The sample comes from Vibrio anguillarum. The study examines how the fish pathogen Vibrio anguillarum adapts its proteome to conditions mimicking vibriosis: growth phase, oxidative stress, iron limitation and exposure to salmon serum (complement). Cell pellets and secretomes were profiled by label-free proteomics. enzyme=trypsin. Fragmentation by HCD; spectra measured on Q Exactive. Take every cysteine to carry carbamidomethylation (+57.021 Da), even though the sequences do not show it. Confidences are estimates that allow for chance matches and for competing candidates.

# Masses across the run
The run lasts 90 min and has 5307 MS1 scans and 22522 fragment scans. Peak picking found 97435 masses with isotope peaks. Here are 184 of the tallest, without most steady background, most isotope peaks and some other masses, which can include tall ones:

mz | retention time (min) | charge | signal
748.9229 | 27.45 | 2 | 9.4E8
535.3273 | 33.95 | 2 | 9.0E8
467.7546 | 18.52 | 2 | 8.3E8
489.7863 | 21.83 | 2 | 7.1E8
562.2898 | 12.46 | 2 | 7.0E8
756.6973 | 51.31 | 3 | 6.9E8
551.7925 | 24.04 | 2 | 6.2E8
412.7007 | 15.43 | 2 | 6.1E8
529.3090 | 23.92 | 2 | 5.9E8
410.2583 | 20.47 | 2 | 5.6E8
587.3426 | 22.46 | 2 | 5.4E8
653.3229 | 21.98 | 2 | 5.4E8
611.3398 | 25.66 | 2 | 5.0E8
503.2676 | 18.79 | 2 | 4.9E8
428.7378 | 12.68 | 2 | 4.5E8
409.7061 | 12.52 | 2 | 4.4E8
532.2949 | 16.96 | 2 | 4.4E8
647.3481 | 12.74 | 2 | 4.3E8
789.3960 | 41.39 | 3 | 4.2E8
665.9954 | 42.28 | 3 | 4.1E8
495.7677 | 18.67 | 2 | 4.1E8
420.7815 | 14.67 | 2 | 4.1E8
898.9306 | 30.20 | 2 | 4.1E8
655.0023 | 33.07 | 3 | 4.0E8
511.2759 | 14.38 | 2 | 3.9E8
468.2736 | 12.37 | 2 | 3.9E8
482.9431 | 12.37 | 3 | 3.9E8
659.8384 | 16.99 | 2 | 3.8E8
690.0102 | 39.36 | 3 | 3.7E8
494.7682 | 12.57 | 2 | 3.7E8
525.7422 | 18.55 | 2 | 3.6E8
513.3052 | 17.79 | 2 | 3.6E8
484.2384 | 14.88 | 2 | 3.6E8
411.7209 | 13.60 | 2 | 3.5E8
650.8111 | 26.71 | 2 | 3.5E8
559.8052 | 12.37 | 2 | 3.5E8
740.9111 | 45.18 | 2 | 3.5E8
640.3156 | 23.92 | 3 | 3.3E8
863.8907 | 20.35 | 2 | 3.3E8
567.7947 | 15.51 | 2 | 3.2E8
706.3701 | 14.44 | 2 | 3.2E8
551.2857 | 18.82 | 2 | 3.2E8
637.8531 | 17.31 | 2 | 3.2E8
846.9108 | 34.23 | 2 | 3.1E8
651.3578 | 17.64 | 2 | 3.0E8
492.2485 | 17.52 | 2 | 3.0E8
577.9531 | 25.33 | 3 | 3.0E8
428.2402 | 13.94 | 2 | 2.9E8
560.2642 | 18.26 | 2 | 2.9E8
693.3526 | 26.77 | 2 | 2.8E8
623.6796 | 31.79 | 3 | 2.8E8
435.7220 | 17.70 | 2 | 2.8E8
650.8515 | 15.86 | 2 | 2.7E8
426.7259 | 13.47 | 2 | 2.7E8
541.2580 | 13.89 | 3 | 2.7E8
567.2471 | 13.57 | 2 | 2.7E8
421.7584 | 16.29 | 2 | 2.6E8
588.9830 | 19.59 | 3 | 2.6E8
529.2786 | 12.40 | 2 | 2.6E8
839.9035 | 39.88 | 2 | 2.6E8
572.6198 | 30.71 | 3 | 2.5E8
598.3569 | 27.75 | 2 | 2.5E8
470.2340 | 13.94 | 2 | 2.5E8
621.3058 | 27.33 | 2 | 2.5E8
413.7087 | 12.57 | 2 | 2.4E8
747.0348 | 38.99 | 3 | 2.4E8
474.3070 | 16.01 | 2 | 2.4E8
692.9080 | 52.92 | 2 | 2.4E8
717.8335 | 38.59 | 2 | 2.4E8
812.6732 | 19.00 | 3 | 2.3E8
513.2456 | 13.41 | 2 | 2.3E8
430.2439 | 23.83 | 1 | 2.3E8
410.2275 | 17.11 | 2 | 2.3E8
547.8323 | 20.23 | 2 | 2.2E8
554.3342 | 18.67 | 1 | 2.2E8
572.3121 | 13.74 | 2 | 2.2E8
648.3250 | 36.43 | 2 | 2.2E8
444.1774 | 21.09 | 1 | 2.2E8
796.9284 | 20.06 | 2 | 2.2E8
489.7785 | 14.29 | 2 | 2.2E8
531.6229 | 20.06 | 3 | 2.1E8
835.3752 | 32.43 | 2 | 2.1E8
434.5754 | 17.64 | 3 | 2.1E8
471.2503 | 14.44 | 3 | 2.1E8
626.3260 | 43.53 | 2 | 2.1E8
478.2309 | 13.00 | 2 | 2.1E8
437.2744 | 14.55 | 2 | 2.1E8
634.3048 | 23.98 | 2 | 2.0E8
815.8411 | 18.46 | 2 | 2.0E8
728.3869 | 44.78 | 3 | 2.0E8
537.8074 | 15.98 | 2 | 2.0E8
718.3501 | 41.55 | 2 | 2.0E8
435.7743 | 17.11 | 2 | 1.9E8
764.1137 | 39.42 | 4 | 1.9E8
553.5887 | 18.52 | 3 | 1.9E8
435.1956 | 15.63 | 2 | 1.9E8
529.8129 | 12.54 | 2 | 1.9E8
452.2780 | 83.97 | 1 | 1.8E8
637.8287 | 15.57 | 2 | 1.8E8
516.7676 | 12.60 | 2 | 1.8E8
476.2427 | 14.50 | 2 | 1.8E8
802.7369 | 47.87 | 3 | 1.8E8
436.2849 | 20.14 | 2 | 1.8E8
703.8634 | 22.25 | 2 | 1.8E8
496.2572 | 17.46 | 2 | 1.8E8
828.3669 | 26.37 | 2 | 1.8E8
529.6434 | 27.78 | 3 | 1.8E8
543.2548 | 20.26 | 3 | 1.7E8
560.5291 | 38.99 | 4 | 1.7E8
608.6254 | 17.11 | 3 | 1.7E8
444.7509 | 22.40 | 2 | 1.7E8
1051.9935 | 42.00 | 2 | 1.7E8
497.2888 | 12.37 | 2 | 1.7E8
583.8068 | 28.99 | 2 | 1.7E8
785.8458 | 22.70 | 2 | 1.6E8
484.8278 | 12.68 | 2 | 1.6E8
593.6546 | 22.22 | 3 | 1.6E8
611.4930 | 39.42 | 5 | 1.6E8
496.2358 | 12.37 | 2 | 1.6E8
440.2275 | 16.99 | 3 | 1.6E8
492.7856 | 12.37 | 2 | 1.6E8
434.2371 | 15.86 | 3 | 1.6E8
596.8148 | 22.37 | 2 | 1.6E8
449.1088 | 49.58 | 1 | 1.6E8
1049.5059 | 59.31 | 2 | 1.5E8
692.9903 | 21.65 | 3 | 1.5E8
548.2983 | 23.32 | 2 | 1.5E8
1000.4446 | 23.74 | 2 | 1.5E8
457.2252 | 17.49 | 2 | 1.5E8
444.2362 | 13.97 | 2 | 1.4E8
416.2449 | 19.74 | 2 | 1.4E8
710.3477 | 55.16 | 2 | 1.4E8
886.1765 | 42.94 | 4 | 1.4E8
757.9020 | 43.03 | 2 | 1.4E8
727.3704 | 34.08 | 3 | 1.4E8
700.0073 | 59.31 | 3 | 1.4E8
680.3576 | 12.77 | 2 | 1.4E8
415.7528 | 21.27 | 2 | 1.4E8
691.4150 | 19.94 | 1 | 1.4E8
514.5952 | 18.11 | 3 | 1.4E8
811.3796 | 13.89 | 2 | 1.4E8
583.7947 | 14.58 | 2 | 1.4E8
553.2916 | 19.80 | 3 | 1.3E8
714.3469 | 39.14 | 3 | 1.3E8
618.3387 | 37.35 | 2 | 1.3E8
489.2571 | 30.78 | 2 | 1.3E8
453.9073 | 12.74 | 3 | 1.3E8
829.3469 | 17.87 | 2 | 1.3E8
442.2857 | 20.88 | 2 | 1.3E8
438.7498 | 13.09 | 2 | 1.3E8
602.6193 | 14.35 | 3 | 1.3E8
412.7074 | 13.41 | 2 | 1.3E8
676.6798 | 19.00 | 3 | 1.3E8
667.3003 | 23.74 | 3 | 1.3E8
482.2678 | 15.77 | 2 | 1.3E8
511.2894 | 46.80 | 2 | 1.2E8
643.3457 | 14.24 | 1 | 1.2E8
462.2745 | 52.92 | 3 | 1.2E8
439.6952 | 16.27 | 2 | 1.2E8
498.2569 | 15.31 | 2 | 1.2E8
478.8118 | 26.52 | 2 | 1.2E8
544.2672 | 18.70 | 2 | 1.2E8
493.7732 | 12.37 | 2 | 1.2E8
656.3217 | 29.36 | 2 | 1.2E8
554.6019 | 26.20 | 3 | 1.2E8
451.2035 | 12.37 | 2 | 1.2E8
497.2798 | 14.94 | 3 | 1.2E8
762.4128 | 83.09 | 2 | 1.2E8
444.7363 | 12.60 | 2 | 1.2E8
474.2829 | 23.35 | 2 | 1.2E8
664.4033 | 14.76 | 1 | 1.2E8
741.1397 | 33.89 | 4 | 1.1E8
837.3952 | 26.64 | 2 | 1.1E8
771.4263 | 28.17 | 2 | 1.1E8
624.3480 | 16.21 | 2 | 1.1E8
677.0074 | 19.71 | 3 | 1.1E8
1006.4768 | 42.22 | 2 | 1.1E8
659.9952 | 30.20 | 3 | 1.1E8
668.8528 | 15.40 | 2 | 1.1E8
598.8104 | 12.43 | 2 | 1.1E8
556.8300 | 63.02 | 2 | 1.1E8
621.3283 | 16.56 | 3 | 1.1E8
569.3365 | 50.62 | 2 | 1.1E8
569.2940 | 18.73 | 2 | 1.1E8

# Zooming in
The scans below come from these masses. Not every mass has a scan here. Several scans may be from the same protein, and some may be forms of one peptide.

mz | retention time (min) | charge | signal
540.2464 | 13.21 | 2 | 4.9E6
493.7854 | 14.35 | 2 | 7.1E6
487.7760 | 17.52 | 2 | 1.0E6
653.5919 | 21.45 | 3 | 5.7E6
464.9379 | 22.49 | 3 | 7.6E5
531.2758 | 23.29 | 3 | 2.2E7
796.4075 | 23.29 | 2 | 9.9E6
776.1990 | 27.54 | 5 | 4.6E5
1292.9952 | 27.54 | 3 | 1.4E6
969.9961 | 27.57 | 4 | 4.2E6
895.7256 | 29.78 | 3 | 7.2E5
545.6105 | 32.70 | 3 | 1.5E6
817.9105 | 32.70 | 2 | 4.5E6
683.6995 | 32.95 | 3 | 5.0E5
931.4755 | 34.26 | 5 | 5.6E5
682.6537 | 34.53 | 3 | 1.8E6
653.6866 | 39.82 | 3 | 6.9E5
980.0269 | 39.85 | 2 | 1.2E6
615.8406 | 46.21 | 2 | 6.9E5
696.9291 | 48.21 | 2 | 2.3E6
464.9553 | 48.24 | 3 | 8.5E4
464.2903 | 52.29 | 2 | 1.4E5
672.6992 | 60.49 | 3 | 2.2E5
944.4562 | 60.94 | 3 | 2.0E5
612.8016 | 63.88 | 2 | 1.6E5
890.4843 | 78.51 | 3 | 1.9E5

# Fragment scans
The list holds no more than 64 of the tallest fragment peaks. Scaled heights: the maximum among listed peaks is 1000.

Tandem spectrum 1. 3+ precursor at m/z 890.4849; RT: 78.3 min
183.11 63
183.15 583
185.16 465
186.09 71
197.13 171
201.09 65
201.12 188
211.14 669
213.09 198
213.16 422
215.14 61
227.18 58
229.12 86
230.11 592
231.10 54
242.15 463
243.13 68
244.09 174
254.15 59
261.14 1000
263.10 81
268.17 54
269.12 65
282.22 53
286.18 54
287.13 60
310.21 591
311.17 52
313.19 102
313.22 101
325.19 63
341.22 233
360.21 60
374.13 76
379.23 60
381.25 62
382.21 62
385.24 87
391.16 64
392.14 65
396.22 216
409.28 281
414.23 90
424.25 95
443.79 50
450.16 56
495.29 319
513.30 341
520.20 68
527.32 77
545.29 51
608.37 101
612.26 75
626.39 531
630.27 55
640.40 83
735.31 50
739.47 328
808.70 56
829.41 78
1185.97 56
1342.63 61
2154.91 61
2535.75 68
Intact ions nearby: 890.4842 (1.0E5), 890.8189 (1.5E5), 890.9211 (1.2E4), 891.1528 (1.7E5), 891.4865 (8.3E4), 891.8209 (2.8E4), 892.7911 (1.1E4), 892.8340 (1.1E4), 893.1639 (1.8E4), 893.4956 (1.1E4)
Candidate peptides:
* AGIVTAILLEDGQTVEFDQPLVVIE (highly likely, 90%)
Protein: Biotin carboxyl carrier protein of acetyl-CoA carboxylase (DYL72_06290, A0A1Q1HF11)
What each peak is: {"y2": 261.14, "int. PLV": 310.21, "b7": 626.39, "b3": 242.15, "b6": 513.30, "b8": 739.47, "b6-18": 495.29, "int. PLVV": 409.28, "b4": 341.22, "b7-18": 608.37, "a4": 313.22, "b5-18": 424.25, "int. IVTA": 385.24, "int. EFD-18": 374.13, "int. EFDQ": 520.20, "y2-18": 243.13, "int. EFD": 392.14, "int. GQT-18": 269.12, "int. FDQ": 391.16, "int. GQT": 287.13, "y3": 360.21, "int. TAI-18": 268.17, "int. TAI": 286.18}

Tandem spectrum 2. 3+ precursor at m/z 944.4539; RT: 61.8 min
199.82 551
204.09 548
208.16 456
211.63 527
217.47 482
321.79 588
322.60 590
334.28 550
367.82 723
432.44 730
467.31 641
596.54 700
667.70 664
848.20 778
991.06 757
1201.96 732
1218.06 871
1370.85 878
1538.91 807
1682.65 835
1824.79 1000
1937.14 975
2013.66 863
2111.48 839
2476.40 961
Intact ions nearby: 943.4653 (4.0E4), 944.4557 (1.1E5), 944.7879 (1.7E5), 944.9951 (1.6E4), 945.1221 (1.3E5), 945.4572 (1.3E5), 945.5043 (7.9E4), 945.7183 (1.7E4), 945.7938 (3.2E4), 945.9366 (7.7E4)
Candidate peptides: no peptide assigned

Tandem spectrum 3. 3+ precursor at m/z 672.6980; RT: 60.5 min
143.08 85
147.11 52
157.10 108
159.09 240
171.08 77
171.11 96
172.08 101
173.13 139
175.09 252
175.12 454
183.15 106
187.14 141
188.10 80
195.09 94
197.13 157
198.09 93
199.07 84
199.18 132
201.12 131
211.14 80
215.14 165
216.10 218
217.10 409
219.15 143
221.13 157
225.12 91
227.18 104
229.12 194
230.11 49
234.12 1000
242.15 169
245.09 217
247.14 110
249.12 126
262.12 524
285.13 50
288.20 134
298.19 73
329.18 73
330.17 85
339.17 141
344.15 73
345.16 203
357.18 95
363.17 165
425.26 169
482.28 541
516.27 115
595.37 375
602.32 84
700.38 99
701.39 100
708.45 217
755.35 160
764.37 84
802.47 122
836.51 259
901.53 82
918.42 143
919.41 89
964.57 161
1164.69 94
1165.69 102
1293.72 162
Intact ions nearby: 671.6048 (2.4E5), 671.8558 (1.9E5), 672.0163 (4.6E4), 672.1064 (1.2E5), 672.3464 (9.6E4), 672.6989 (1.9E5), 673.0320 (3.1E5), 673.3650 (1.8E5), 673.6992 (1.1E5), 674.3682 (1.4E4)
Candidate peptides:
* NFNTFVESLQQLIGHIR (almost certain, 98%)
Protein: Methyl-accepting chemotaxis protein (ERJ77_07955, A0AAW4BA91)
What each peak is: {"a2": 234.12, "y4": 482.28, "b2": 262.12, "y1": 175.12, "y5": 595.37, "y7": 836.51, "int. NT": 216.10, "y6": 708.45, "b2-17": 245.09, "int. FNT-18": 345.16, "int. VE": 229.12, "int. LQ": 242.15, "y3": 425.26, "int. FNT": 363.17, "y11": 1293.72, "y8": 964.57, "int. TF-28": 221.13, "int. FV-28": 219.15, "int. SL-28": 173.13, "y2": 288.20, "int. LI-28": 199.18, "int. SL": 201.12, "int. TF": 249.12, "int. FV": 247.14, "int. LI": 227.18, "y10 M+1": 1165.69, "int. IG": 171.11, "int. GH": 195.09, "y10": 1164.69, "int. NT-18": 198.09, "int. ESL": 330.17, "int. NT-28": 188.10, "y5^2": 298.19, "int. SLQ": 329.18}
Likely co-fragmented peptide: HFEVNAGYVVVAALSELAK/3 at m/z 673.04, with y1 147.11, b2 285.13, b7 755.35, y8 802.47, y9 901.53, b8 918.42

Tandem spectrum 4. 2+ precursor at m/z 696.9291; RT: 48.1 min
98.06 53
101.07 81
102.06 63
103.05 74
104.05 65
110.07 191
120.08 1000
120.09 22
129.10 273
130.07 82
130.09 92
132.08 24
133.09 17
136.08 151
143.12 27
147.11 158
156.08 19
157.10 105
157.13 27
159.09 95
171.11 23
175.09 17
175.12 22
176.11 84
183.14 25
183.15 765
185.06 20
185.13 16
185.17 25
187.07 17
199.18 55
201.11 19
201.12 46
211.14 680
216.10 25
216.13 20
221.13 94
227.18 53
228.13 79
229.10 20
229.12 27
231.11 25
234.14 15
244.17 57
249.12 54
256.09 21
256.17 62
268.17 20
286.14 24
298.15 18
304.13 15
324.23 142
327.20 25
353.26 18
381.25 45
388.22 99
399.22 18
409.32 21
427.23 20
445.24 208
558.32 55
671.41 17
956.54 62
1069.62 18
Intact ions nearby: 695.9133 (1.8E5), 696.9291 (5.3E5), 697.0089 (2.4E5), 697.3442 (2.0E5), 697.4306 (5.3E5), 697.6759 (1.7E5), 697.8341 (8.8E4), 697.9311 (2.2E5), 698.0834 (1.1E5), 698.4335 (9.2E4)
Candidate peptides:
* LPILGIDLIGPGSK (almost certain, 99%)
Protein: Stringent starvation protein A (sspA, A0A191W623)
What each peak is: {"a2": 183.15, "b2": 211.14, "y1-18": 129.10, "y5": 445.24, "y1": 147.11, "b3": 324.23, "y4": 388.22, "y1-17": 130.09, "y10": 956.54, "int. IL-28": 199.18, "y6": 558.32, "int. IL": 227.18, "int. ID-28": 201.12, "int. PILG": 381.25, "int. LG-28": 143.12, "int. ID": 229.12, "y7-18^2": 327.20, "int. GID": 286.14, "int. LG": 171.11, "y2-18": 216.13, "int. IGP": 268.17, "y5-18": 427.23, "int. LGID": 399.22, "y11": 1069.62, "y7": 671.41, "y2": 234.14}

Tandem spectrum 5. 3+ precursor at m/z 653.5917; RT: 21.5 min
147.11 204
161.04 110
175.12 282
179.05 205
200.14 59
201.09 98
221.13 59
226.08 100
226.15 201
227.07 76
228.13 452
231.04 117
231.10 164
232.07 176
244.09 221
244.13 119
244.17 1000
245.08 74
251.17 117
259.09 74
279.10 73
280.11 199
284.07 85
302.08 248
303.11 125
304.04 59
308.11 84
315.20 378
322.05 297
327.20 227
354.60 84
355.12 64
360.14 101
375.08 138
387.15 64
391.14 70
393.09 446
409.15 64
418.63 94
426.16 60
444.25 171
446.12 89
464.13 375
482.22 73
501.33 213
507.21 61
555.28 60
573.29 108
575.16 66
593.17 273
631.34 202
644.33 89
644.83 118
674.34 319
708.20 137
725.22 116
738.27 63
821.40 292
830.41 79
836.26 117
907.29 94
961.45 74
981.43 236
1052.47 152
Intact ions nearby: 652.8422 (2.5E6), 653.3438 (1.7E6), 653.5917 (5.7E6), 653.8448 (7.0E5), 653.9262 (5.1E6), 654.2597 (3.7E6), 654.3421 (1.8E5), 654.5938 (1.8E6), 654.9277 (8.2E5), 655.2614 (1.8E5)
Candidate peptides: no confident match

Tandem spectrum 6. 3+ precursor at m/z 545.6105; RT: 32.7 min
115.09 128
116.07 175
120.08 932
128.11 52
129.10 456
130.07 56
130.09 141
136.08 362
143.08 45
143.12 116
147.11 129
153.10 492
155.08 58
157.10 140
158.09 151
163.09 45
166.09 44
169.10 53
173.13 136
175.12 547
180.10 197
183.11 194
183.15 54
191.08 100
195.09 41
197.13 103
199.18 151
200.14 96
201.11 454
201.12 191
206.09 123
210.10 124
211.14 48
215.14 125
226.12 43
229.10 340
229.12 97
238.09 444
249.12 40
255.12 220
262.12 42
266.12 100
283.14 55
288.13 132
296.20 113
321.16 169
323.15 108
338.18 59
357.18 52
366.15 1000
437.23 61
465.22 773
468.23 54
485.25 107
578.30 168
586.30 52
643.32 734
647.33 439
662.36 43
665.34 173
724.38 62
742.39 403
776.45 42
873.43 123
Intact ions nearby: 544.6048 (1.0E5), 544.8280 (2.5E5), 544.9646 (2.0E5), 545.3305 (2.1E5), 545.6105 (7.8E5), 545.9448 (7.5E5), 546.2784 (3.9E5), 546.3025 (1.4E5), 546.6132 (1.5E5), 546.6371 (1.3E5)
Candidate peptides:
* (+43.01)-GHQVLSPMVGTFYR (highly likely, 90%)
Protein: Biotin carboxyl carrier protein of acetyl-CoA carboxylase (DYL72_06290, A0A1Q1HF11)
What each peak is: {"b3": 366.15, "Imm-F": 120.08, "b4": 465.22, "y5": 643.32, "y1": 175.12, "int. VG-28": 129.10, "int. PM-28": 201.11, "b2": 238.09, "b6-18": 647.33, "y6": 742.39, "Imm-Y": 136.08, "int. PM": 229.10, "int. LS-18": 183.11, "int. LS": 201.12, "b6": 665.34, "y2-17": 321.16, "b5": 578.30, "y1-17": 158.09, "int. VG": 157.10, "int. LS-28": 173.13, "a2": 210.10, "y7": 873.43, "y3": 485.25, "int. HQ": 266.12, "y6-18": 724.38, "a4": 437.23, "y2": 338.18, "y3-17": 468.23, "y4": 586.30, "int. TF": 249.12}

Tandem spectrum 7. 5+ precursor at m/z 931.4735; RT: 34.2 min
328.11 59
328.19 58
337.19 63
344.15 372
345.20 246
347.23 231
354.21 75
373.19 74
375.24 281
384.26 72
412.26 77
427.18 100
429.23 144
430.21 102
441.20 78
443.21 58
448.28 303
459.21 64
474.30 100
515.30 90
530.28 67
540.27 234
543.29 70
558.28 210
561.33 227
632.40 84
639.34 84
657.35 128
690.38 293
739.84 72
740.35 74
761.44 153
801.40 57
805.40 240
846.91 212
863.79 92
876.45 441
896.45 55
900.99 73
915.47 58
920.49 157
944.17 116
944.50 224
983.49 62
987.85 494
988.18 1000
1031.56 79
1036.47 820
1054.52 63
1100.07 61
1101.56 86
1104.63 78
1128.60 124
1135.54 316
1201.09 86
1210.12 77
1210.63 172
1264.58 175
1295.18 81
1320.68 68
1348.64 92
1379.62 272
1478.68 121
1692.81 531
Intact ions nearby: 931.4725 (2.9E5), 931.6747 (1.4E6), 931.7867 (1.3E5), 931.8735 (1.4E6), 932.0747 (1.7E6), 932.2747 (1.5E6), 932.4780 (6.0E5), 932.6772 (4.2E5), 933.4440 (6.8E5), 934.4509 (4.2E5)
Candidate peptides: no peptide assigned

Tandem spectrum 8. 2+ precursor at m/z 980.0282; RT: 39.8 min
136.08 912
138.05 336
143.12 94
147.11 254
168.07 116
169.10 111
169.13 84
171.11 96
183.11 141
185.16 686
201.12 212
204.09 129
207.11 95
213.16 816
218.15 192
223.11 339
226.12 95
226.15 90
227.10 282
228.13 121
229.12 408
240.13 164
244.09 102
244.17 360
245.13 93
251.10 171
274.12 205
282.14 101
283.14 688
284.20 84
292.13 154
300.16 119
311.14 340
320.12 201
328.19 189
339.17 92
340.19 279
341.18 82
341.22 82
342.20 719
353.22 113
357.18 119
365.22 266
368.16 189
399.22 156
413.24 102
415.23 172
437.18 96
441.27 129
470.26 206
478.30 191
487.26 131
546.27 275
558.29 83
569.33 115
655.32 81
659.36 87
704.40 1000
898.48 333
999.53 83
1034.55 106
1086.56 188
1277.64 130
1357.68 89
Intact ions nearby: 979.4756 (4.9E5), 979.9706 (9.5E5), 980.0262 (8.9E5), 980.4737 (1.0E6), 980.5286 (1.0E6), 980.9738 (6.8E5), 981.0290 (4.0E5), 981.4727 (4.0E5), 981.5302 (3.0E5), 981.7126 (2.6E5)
Candidate peptides:
* IVEVAGINESGSVPELFAK (almost certain, 99%)
Protein: Na(+)-translocating NADH-quinone reductase subunit C (nqrC, Q75R62)
What each peak is: {"y6": 704.40, "b2": 213.16, "b3": 342.20, "a2": 185.16, "int. PEL": 340.19, "y3": 365.22, "y1": 147.11, "y2-17": 201.12, "y2": 218.15, "y4": 478.30, "int. VEV": 328.19, "int. VEVA": 399.22, "int. PELF": 487.26, "y12": 1277.64, "b4": 441.27, "int. VAG": 228.13, "int. INE": 357.18, "int. EVA": 300.16, "b6": 569.33, "y10": 1034.55, "int. EVA-18": 282.14, "int. INE-18": 339.17, "int. PELFA": 558.29, "int. GSVP": 341.18, "int. VAGI": 341.22}
Likely co-fragmented peptide: YFGSFGDVSTPAAIMGNPK/2 at m/z 979.97, with y2 244.17, b2 311.14, b3 368.16, y4 415.23, y5 546.27, y6 659.36, y9 898.48, y10 999.53, y11 1086.56, y14 1357.68

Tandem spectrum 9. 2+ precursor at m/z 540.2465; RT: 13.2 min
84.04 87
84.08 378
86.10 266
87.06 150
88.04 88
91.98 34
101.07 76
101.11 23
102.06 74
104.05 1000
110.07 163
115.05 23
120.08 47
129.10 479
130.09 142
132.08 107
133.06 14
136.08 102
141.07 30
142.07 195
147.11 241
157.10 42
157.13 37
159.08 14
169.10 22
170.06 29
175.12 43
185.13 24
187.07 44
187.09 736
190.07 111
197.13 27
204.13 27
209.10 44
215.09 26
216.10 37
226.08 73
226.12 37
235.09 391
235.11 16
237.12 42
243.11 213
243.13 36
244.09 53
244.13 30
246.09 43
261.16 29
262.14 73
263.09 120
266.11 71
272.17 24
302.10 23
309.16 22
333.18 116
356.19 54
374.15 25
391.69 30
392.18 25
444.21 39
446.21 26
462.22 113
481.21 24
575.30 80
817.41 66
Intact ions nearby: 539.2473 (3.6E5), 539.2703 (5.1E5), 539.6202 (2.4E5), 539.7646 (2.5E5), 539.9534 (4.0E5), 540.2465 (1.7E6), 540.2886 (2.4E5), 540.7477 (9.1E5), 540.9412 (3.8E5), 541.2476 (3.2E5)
Candidate peptides:
* MMNQIEADK (almost certain, 99%)
Protein: Biotin carboxyl carrier protein of acetyl-CoA carboxylase (DYL72_06290, A0A1Q1HF11)
What each peak is: {"Imm-M": 104.05, "y1-18": 129.10, "a2": 235.09, "Imm-K-17": 84.08, "Imm-L/I": 86.10, "y1": 147.11, "Imm-N": 87.06, "y1-17": 130.09, "b2": 263.09, "y3": 333.18, "y4": 462.22, "Imm-D": 88.04, "Imm-E-18": 84.04, "y5": 575.30, "Imm-Q": 101.07, "Imm-E": 102.06, "y2": 262.14, "y7": 817.41, "int. NQI": 356.19, "y4-18": 444.21, "y2-18": 244.13, "int. MNQ": 374.15, "Imm-K": 101.11}

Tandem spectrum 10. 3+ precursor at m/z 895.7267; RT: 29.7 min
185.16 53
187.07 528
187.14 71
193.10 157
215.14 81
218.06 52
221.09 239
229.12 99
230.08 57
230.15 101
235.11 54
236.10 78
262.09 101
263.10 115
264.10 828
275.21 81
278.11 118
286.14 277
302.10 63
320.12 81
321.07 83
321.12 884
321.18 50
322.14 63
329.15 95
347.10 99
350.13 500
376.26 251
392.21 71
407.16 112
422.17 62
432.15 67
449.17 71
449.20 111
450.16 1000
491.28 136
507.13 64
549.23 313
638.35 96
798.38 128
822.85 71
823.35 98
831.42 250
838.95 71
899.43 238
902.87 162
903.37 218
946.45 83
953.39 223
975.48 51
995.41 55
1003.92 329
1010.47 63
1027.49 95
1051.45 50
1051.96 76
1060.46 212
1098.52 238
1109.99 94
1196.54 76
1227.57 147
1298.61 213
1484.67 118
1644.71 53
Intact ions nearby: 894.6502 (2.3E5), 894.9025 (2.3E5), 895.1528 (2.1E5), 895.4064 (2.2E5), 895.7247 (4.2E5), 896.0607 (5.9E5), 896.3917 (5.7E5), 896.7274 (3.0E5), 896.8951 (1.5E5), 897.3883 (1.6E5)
Candidate peptides: unknown

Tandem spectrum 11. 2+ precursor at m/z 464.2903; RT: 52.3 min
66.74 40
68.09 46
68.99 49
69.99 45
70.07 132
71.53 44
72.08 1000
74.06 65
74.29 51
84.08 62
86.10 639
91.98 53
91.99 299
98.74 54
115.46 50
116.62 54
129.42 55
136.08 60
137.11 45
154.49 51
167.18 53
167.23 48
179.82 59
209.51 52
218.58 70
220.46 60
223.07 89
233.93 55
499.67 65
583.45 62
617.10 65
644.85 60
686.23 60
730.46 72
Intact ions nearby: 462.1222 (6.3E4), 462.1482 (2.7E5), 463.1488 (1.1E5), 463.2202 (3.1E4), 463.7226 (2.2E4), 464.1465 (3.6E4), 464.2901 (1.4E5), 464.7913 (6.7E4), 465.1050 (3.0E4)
Candidate peptides: unassigned

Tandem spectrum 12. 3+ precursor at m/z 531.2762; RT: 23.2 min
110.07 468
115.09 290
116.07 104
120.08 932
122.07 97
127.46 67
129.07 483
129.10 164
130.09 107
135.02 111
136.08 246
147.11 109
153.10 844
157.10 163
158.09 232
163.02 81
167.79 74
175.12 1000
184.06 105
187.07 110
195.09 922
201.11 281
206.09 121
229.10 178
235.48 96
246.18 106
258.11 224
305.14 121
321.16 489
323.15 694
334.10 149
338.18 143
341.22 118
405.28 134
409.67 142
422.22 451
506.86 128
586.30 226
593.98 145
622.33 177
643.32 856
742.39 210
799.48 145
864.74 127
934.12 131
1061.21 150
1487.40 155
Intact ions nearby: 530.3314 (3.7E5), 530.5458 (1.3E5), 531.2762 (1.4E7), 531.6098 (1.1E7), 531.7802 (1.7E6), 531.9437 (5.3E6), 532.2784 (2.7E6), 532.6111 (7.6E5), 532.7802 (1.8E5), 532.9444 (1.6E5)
Against scan 6, this peptide measures about 43.00 Da lighter. Recurring here: scan 6's y1, y2, y4, y5 and y6. Shifted by that mass: scan 6's b2 to 195.09, b3 to 323.15, b4 to 422.22, b6 to 622.33.
Candidate peptides:
* GHQVLSPMVGTFYR (almost certain, 99%)
Protein: Biotin carboxyl carrier protein of acetyl-CoA carboxylase (DYL72_06290, A0A1Q1HF11)
What each peak is: {"y1": 175.12, "Imm-F": 120.08, "b2": 195.09, "y5": 643.32, "b3": 323.15, "y2-17": 321.16, "Imm-H": 110.07, "b4": 422.22, "int. PM-28": 201.11, "Imm-Y": 136.08, "y1-17": 158.09, "y4": 586.30, "y6": 742.39, "int. PM": 229.10, "b6": 622.33, "int. VG-28": 129.10, "int. VG": 157.10, "y2": 338.18, "b3-18": 305.14, "int. QVL": 341.22}

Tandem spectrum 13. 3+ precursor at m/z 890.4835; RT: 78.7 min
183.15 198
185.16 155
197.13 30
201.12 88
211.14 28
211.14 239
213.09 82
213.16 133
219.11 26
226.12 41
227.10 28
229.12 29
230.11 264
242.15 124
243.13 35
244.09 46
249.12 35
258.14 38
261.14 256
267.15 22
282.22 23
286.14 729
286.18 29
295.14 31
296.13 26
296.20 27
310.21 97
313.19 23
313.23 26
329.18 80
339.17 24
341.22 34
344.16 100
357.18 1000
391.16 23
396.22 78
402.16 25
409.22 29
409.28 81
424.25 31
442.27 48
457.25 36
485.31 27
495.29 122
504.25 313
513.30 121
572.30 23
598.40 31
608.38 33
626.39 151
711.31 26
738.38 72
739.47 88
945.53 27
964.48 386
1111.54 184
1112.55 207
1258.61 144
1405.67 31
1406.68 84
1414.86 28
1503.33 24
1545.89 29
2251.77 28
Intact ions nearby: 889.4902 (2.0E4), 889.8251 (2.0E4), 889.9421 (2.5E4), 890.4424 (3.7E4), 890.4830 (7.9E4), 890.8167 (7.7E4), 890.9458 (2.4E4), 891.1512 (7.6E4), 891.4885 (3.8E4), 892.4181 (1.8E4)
Same precursor as scan 1 and at about the same time. Recurring here: scan 1's b3, b4, b6, b7, b8 and y2.
Candidate peptides:
* AGIVTAILLEDGQTVEFDQPLVVIE (highly likely, 90%)
Protein: Biotin carboxyl carrier protein of acetyl-CoA carboxylase (DYL72_06290, A0A1Q1HF11)
What each peak is: {"y2": 261.14, "b7": 626.39, "b3": 242.15, "b6-18": 495.29, "b6": 513.30, "b8": 739.47, "b5": 442.27, "y2-18": 243.13, "b4": 341.22, "b7-18": 608.38, "b5-18": 424.25, "a7": 598.40, "a6": 485.31, "a4": 313.23}

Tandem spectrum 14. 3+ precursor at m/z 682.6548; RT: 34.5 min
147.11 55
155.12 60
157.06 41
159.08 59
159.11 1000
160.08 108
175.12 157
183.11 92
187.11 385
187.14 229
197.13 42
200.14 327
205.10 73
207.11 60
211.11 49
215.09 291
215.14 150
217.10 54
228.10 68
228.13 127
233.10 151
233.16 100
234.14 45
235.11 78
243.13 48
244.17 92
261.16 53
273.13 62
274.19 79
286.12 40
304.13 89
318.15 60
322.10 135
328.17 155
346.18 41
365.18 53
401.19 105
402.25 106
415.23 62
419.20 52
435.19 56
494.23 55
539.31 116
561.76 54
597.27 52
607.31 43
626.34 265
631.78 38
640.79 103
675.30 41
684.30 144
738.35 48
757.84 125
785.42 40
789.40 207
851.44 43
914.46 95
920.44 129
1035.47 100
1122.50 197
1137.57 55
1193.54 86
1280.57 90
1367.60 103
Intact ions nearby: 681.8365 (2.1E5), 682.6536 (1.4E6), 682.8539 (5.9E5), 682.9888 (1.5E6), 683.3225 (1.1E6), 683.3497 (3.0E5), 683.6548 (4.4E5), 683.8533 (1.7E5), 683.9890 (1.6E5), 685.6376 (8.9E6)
Candidate peptides:
* SVMTLFSSASDMYSHQVR (almost certain, 99%)
Protein: Stringent starvation protein A (sspA, A0A191W623)
What each peak is: {"a2": 159.11, "b2": 187.11, "int. QV-28": 200.14, "int. MT-18": 215.09, "y5": 626.34, "int. TL-28": 187.14, "y6": 789.40, "y9": 1122.50, "y1": 175.12, "int. MTL-18": 328.17, "int. MT": 233.10, "int. TL": 215.14, "y12^2": 684.30, "y7": 920.44, "int. QV": 228.13, "y13^2": 757.84, "y4": 539.31, "y3": 402.25, "b4-18": 401.19, "y12": 1367.60, "y11^2": 640.79, "int. LF-28": 233.16, "y8": 1035.47, "y11": 1280.57, "y10": 1193.54, "y2": 274.19, "int. FS": 235.11, "int. MT-28": 205.10, "int. FS-28": 207.11, "b3": 318.15, "int. SA": 159.08, "int. FS-18": 217.10, "y9^2": 561.76, "int. LF": 261.16, "y10^2": 597.27, "b4": 419.20, "int. TL-18": 197.13, "y12-18^2": 675.30, "int. MTL": 346.18, "y11-18^2": 631.78}

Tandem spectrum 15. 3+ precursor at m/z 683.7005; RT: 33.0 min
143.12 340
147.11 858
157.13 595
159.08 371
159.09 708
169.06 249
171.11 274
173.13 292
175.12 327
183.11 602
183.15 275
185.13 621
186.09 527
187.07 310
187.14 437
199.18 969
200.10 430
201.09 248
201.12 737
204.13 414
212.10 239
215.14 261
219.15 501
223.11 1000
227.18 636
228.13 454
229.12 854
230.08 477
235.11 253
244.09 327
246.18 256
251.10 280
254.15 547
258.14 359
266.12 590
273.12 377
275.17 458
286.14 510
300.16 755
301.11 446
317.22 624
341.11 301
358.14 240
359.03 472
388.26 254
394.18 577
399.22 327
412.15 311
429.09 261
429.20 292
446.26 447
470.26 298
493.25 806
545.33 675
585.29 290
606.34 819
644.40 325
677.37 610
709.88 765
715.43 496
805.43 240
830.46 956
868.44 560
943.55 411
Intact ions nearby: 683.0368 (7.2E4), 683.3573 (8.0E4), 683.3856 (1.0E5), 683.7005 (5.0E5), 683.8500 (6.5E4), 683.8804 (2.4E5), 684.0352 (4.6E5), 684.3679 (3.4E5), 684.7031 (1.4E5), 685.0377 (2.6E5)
Candidate peptides:
* AGHQVLAQGGDALDAVVEAVK as its M+1 isotope (almost certain, 99%)
Protein: Isoaspartyl peptidase (EAY07_08045, A0A1Y0NSI7)
What each peak is: {"y8": 830.46, "y1": 147.11, "b6": 606.34, "b5": 493.25, "int. DAL": 300.16, "y5": 545.33, "y3": 317.22, "b7": 677.37, "b3": 266.12, "b4": 394.18, "int. DAV": 286.14, "y7": 715.43, "int. GGD": 230.08, "y4": 446.26, "int. GGDA": 301.11, "y9": 943.55, "int. GDA": 244.09, "int. LDAV": 399.22, "y6": 644.40, "y2": 246.18, "b8": 805.43, "int. QGGD": 358.14}

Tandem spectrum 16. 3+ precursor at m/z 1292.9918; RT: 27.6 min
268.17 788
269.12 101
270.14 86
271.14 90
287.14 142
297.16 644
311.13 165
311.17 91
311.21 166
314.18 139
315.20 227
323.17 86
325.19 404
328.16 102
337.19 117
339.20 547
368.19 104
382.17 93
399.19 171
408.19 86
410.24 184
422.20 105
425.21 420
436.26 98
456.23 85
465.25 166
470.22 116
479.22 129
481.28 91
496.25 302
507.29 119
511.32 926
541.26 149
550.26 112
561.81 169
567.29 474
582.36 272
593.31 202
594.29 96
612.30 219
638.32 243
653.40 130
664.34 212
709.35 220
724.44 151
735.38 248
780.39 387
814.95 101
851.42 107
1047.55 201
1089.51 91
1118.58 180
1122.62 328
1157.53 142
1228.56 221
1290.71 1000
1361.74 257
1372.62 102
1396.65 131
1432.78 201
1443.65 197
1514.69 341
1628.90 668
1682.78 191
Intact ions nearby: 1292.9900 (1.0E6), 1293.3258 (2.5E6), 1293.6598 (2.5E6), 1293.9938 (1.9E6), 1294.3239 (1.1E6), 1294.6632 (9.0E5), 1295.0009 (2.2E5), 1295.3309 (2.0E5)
Candidate peptides:
* NTAPVQMAQMHYAAPAPAQQAAPVAAPAPTAEAAAPVAPK (highly likely, 90%)
Protein: Biotin carboxyl carrier protein of acetyl-CoA carboxylase (DYL72_06290, A0A1Q1HF11)
What each peak is: {"y14": 1290.71, "y5": 511.32, "int. APV": 268.17, "y18": 1628.90, "int. PAQ": 297.16, "int. AAPV": 339.20, "int. PAQQAA": 567.29, "int. PAQQ": 425.21, "int. PVQ": 325.19, "b14": 1514.69, "y12": 1122.62, "int. PAQQA": 496.25, "y6": 582.36, "y15": 1361.74, "y3": 315.20, "b6-18": 593.31, "y16": 1432.78, "b13": 1443.65, "b16": 1682.78, "int. PTAE": 399.19, "y12^2": 561.81, "b5-18": 465.25, "y8": 724.44, "int. PTAEAA": 541.26, "b3": 287.14, "y7": 653.40, "int. PVAAPA": 507.29, "int. APAP": 337.19, "int. PTAEA": 470.22, "int. APAQ": 368.19, "int. AQQ": 328.16, "b12": 1372.62, "y18^2": 814.95, "b3-18": 269.12, "int. PVAAP": 436.26, "b6-17": 594.29, "int. AAPA": 311.17, "b21^2": 1089.51, "int. QAA": 271.14, "int. TAP": 270.14, "int. PVQM": 456.23}

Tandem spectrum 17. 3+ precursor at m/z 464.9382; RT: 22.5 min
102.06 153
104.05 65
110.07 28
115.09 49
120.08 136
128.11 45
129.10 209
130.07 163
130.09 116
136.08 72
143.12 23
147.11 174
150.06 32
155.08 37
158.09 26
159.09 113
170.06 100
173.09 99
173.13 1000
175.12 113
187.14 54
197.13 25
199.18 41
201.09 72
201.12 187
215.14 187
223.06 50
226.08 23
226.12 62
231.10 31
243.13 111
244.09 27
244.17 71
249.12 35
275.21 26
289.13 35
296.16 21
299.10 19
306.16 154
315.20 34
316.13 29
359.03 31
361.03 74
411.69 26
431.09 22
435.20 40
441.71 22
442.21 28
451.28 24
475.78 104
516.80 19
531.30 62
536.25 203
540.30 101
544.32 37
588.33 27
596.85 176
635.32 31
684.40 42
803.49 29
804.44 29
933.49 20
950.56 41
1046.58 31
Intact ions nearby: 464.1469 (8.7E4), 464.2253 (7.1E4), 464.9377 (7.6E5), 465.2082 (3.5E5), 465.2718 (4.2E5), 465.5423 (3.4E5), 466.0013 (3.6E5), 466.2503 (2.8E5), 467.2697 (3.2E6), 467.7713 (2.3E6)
Candidate peptides:
* SLLEFFRPQKK (almost certain, 99%)
Protein: Cell division topological specificity factor (minE, A0A191W2U7)
What each peak is: {"a2": 173.13, "y1-18": 129.10, "int. LE-28": 215.14, "b2": 201.12, "y9^2": 596.85, "y1": 147.11, "Imm-E": 102.06, "Imm-F": 120.08, "y1-17": 130.09, "int. LE": 243.13, "y7^2": 475.78, "y8^2": 540.30, "y8-18^2": 531.30, "int. PQ": 226.12, "y7": 950.56, "y6": 803.49, "y9-17^2": 588.33, "y2": 275.21}

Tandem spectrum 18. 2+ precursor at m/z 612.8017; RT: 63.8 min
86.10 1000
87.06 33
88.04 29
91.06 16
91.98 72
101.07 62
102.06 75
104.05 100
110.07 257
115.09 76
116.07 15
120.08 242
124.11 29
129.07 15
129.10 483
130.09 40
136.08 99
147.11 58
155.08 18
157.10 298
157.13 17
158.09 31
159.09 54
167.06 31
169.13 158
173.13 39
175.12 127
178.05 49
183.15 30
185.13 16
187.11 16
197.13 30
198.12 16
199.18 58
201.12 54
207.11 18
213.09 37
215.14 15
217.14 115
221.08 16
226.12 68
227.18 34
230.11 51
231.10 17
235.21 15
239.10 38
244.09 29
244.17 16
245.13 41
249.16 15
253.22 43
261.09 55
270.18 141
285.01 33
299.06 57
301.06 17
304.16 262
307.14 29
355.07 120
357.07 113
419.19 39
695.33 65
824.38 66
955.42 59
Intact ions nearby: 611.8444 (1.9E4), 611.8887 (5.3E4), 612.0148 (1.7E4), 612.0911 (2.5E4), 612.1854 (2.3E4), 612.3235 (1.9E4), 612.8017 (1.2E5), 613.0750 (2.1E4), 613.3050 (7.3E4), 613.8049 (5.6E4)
Candidate peptides:
* (+43.01)-IIMEYLDER (highly likely, 90%)
Protein: Stringent starvation protein A (sspA, A0A191W623)
What each peak is: {"Imm-L/I": 86.10, "a1": 129.10, "b1": 157.10, "y2": 304.16, "b2": 270.18, "y1": 175.12, "int. IM-28": 217.14, "Imm-M": 104.05, "Imm-Y": 136.08, "Imm-E": 102.06, "y6": 824.38, "y5": 695.33, "y7": 955.42, "int. ME": 261.09, "int. IM": 245.13, "y3": 419.19, "y1-17": 158.09, "Imm-D": 88.04}

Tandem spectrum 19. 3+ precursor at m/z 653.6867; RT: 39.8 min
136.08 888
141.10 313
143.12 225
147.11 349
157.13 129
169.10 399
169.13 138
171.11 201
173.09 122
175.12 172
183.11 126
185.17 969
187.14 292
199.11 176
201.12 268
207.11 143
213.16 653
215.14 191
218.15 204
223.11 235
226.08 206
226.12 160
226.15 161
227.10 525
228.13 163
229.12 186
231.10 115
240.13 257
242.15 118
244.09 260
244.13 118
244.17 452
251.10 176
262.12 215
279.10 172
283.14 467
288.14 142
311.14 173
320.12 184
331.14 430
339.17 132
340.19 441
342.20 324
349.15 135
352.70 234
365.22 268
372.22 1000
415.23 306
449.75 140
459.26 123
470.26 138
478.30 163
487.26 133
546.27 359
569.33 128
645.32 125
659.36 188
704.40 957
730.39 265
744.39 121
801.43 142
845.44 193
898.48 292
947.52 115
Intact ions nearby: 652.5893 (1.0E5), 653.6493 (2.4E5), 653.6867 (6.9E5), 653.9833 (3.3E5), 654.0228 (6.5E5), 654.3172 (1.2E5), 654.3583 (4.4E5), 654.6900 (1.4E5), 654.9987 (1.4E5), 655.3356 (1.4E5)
Same neutral mass as scan 8, at another charge and at about the same time. Recurring here: scan 8's b2, b3, b6, y1, y2, y3, y4 and y6.
Candidate peptides:
* IVEVAGINESGSVPELFAK (almost certain, 99%)
Protein: Na(+)-translocating NADH-quinone reductase subunit C (nqrC, Q75R62)
What each peak is: {"a2": 185.17, "y6": 704.40, "b2": 213.16, "int. PEL": 340.19, "y1": 147.11, "b3": 342.20, "y3": 365.22, "y2-17": 201.12, "y6^2": 352.70, "y2": 218.15, "int. VAG": 228.13, "y4": 478.30, "int. GSV-18": 226.12, "int. PELF": 487.26, "b6": 569.33, "y3^2": 183.11, "int. AGI": 242.15, "int. GSV": 244.13, "y9": 947.52}

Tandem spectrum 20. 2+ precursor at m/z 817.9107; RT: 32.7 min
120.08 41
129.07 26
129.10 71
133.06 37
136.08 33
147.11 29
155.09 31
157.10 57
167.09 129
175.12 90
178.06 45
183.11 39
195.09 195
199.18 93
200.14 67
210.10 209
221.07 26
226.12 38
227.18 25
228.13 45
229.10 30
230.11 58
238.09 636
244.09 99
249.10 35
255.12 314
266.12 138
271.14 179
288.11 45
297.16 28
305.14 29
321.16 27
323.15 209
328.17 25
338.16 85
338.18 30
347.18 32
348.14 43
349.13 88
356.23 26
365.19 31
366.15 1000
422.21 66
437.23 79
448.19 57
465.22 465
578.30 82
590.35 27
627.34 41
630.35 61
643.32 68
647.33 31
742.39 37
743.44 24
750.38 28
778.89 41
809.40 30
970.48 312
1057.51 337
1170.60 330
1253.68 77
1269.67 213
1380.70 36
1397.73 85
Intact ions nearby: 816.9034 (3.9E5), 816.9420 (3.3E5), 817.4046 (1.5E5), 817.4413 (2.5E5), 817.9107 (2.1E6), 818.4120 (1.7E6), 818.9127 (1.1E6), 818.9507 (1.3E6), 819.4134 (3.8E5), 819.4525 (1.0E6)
Same neutral mass as scan 6, at another charge and at about the same time. Shared peaks include that scan's b2, b3, b4, b5, y1, y2, y5 and y6.
Candidate peptides:
* (+43.01)-GHQVLSPMVGTFYR (highly likely, 85%)
* something unlisted (less likely, 15%)
Protein: Biotin carboxyl carrier protein of acetyl-CoA carboxylase (DYL72_06290, A0A1Q1HF11)
What each peak is: {"b3": 366.15, "b2": 238.09, "b4": 465.22, "y9": 1057.51, "y10": 1170.60, "y8": 970.48, "y11": 1269.67, "a2": 210.10, "int. HQ": 266.12, "y1": 175.12, "b3-17": 349.13, "a3": 338.16, "y12": 1397.73, "b5": 578.30, "a4": 437.23, "int. VG-28": 129.10, "y5": 643.32, "int. QV-28": 200.14, "b4-17": 448.19, "int. VG": 157.10, "int. QV": 228.13, "b3-18": 348.14, "Imm-F": 120.08, "y6": 742.39, "y12-17": 1380.70, "Imm-Y": 136.08, "int. HQV": 365.19, "b6-18": 647.33, "y2": 338.18, "int. PM": 229.10, "precursor-17^2": 809.40, "y2-17": 321.16, "int. PMV": 328.17}

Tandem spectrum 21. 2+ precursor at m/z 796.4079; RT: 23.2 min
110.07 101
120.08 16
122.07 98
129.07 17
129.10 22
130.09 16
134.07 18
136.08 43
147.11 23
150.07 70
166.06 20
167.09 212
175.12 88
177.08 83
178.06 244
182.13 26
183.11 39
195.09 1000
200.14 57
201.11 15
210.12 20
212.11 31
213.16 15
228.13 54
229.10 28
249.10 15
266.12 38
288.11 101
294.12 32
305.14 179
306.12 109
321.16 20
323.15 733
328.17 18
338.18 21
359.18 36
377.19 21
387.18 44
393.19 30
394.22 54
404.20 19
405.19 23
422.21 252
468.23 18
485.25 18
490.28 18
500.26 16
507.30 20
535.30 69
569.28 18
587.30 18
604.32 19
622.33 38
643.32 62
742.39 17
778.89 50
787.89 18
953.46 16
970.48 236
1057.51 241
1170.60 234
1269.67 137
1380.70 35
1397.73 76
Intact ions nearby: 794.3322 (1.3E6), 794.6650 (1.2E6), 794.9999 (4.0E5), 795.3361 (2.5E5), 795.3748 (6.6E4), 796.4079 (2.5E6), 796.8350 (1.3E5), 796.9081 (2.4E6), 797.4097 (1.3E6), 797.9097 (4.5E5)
Same neutral mass as scan 12, in a different charge state and at about the same time. Shared peaks include scan 12's b2, b3, b4, b6, y1, y2, y5 and y6.
Candidate peptides:
* GHQVLSPMVGTFYR (almost certain, 99%)
Protein: Biotin carboxyl carrier protein of acetyl-CoA carboxylase (DYL72_06290, A0A1Q1HF11)
What each peak is: {"b2": 195.09, "b3": 323.15, "b4": 422.21, "y9": 1057.51, "y8": 970.48, "y10": 1170.60, "a2": 167.09, "b3-18": 305.14, "y11": 1269.67, "b3-17": 306.12, "Imm-H": 110.07, "y1": 175.12, "b2-18": 177.08, "y12": 1397.73, "b5": 535.30, "y5": 643.32, "int. QV-28": 200.14, "int. QV": 228.13, "a4": 394.22, "Imm-Y": 136.08, "b6": 622.33, "int. HQ": 266.12, "y12-17": 1380.70, "int. PM": 229.10, "b4-17": 405.19, "y2": 338.18, "a5": 507.30, "y2-17": 321.16, "b6-18": 604.32, "b4-18": 404.20, "y3": 485.25, "y3-17": 468.23, "precursor-17^2": 787.89, "int. PMV": 328.17, "y6": 742.39, "y8-17": 953.46, "Imm-F": 120.08, "int. PM-28": 201.11, "int. VL": 213.16}

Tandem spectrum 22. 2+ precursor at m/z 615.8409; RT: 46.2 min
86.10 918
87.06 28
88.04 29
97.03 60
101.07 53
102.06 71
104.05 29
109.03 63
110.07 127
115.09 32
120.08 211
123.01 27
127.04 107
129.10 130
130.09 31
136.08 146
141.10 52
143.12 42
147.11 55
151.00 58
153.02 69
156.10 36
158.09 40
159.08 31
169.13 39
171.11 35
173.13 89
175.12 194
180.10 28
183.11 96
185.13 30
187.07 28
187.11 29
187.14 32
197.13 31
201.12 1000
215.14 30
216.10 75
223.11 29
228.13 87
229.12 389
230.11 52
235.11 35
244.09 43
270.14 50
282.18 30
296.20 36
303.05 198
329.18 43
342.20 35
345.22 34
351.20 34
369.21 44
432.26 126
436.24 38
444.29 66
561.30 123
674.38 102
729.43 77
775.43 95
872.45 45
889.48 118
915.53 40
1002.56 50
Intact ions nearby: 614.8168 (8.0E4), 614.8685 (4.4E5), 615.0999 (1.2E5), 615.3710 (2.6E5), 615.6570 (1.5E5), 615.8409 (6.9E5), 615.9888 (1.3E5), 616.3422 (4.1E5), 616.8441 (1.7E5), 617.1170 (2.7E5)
Candidate peptides:
* DILNTLESAVR (almost certain, 99%)
Protein: Isoaspartyl peptidase (EAY07_08045, A0A1Y0NSI7)
What each peak is: {"a2": 201.12, "Imm-L/I": 86.10, "b2": 229.12, "y1": 175.12, "y4": 432.26, "y5": 561.30, "y8": 889.48, "y6": 674.38, "y7": 775.43, "int. LN": 228.13, "int. NT": 216.10, "Imm-E": 102.06, "y9": 1002.56, "y8-17": 872.45, "y6-17^2": 329.18, "int. AV-28": 143.12, "y1-17": 158.09, "y8-18^2": 436.24, "int. AV": 171.11, "b3": 342.20, "y3": 345.22, "int. TL-28": 187.14, "int. SA": 159.08, "int. TL-18": 197.13, "int. TL": 215.14, "a1": 88.04, "Imm-N": 87.06}

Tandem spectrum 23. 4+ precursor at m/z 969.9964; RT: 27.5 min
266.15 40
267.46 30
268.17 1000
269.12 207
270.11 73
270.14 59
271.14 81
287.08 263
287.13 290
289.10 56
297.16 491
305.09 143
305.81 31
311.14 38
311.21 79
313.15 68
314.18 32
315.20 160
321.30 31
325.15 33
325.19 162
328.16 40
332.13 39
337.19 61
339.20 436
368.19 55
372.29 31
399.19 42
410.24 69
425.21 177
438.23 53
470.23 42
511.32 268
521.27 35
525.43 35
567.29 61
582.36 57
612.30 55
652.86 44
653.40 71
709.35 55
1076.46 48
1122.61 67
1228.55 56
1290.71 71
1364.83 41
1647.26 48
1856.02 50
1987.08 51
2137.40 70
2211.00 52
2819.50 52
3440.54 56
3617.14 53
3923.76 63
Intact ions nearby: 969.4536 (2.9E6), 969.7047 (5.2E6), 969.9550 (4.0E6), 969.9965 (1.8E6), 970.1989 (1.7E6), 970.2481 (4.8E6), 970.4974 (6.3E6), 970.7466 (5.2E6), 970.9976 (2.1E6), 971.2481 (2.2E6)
Same neutral mass as scan 16, at another charge and at about the same time. Shared peaks include that scan's b3, y3, y5, y6, y7, y12 and y14.
Candidate peptides:
* NTAPVQMAQMHYAAPAPAQQAAPVAAPAPTAEAAAPVAPK (about even, 60%)
* something unlisted (about even, 40%)
Protein: Biotin carboxyl carrier protein of acetyl-CoA carboxylase (DYL72_06290, A0A1Q1HF11), if the peptide is right
What each peak is: {"int. APV": 268.17, "int. PAQ": 297.16, "int. AAPV": 339.20, "b3": 287.13, "y5": 511.32, "b3-18": 269.12, "int. PAQQ": 425.21, "int. PVQ": 325.19, "y3": 315.20, "int. QAA": 271.14, "b3-17": 270.11, "y14": 1290.71, "y7": 653.40, "y12": 1122.61, "int. PAQQAA": 567.29, "int. APAP": 337.19, "int. TAP": 270.14, "y6": 582.36, "int. APAQ": 368.19, "int. PAPTA": 438.23, "int. PTAE": 399.19, "int. PTAEA": 470.23, "int. AQQ": 328.16, "int. PAP": 266.15}

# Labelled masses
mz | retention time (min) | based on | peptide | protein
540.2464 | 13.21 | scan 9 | MMNQIEADK | Biotin carboxyl carrier protein of acetyl-CoA carboxylase (A0A1Q1HF11)
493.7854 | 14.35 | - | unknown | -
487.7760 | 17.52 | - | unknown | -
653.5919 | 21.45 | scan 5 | unknown | -
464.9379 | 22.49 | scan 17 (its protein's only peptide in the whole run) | SLLEFFRPQKK | minE (rests on one peptide)
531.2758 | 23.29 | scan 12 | GHQVLSPMVGTFYR | Biotin carboxyl carrier protein of acetyl-CoA carboxylase (A0A1Q1HF11)
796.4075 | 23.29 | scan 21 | GHQVLSPMVGTFYR | Biotin carboxyl carrier protein of acetyl-CoA carboxylase (A0A1Q1HF11)
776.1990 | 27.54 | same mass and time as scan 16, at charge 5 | NTAPVQMAQMHYAAPAPAQQAAPVAAPAPTAEAAAPVAPK | Biotin carboxyl carrier protein of acetyl-CoA carboxylase (A0A1Q1HF11)
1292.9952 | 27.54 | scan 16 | NTAPVQMAQMHYAAPAPAQQAAPVAAPAPTAEAAAPVAPK | Biotin carboxyl carrier protein of acetyl-CoA carboxylase (A0A1Q1HF11)
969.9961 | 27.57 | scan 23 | NTAPVQMAQMHYAAPAPAQQAAPVAAPAPTAEAAAPVAPK (uncertain) | Biotin carboxyl carrier protein of acetyl-CoA carboxylase (A0A1Q1HF11), if the peptide is right
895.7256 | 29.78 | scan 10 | unknown | -
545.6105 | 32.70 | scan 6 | (+43.01)-GHQVLSPMVGTFYR | Biotin carboxyl carrier protein of acetyl-CoA carboxylase (A0A1Q1HF11)
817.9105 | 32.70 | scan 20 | (+43.01)-GHQVLSPMVGTFYR | Biotin carboxyl carrier protein of acetyl-CoA carboxylase (A0A1Q1HF11)
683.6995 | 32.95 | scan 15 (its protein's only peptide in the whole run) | AGHQVLAQGGDALDAVVEAVK as its M+1 isotope | Isoaspartyl peptidase (A0A1Y0NSI7) (rests on one peptide)
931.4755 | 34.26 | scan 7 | unknown | -
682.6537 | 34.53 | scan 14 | SVMTLFSSASDMYSHQVR | sspA
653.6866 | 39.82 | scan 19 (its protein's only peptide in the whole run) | IVEVAGINESGSVPELFAK | nqrC (rests on one peptide)
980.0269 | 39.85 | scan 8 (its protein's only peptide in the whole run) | IVEVAGINESGSVPELFAK | nqrC (rests on one peptide)
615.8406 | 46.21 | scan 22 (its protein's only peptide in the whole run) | DILNTLESAVR | Isoaspartyl peptidase (A0A1Y0NSI7) (rests on one peptide)
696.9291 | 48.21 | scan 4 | LPILGIDLIGPGSK | sspA
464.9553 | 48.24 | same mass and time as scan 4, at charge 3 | LPILGIDLIGPGSK | sspA
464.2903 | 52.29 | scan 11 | unknown | -
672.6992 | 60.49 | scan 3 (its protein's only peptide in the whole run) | NFNTFVESLQQLIGHIR | Methyl-accepting chemotaxis protein (A0AAW4BA91) (rests on one peptide)
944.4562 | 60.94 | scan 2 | unknown | -
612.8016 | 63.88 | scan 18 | (+43.01)-IIMEYLDER | sspA
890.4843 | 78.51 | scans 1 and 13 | AGIVTAILLEDGQTVEFDQPLVVIE | Biotin carboxyl carrier protein of acetyl-CoA carboxylase (A0A1Q1HF11)

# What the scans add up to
- Scans 1, 6, 9, 12, 13, 16, 20 and 21: 4 peptides of Biotin carboxyl carrier protein of acetyl-CoA carboxylase (DYL72_06290, A0A1Q1HF11). These scans cover residues 35-88 and 118-151 of its 151 residues. Scan 23 may belong here too.
- Scans 4, 14 and 18: 3 peptides of Stringent starvation protein A (sspA, A0A191W623). These scans cover residues 9-26, 74-82 and 168-181 of its 211 residues.
- Scans 15 and 22: 2 peptides of Isoaspartyl peptidase (EAY07_08045, A0A1Y0NSI7). These scans cover residues 28-59 of its 313 residues.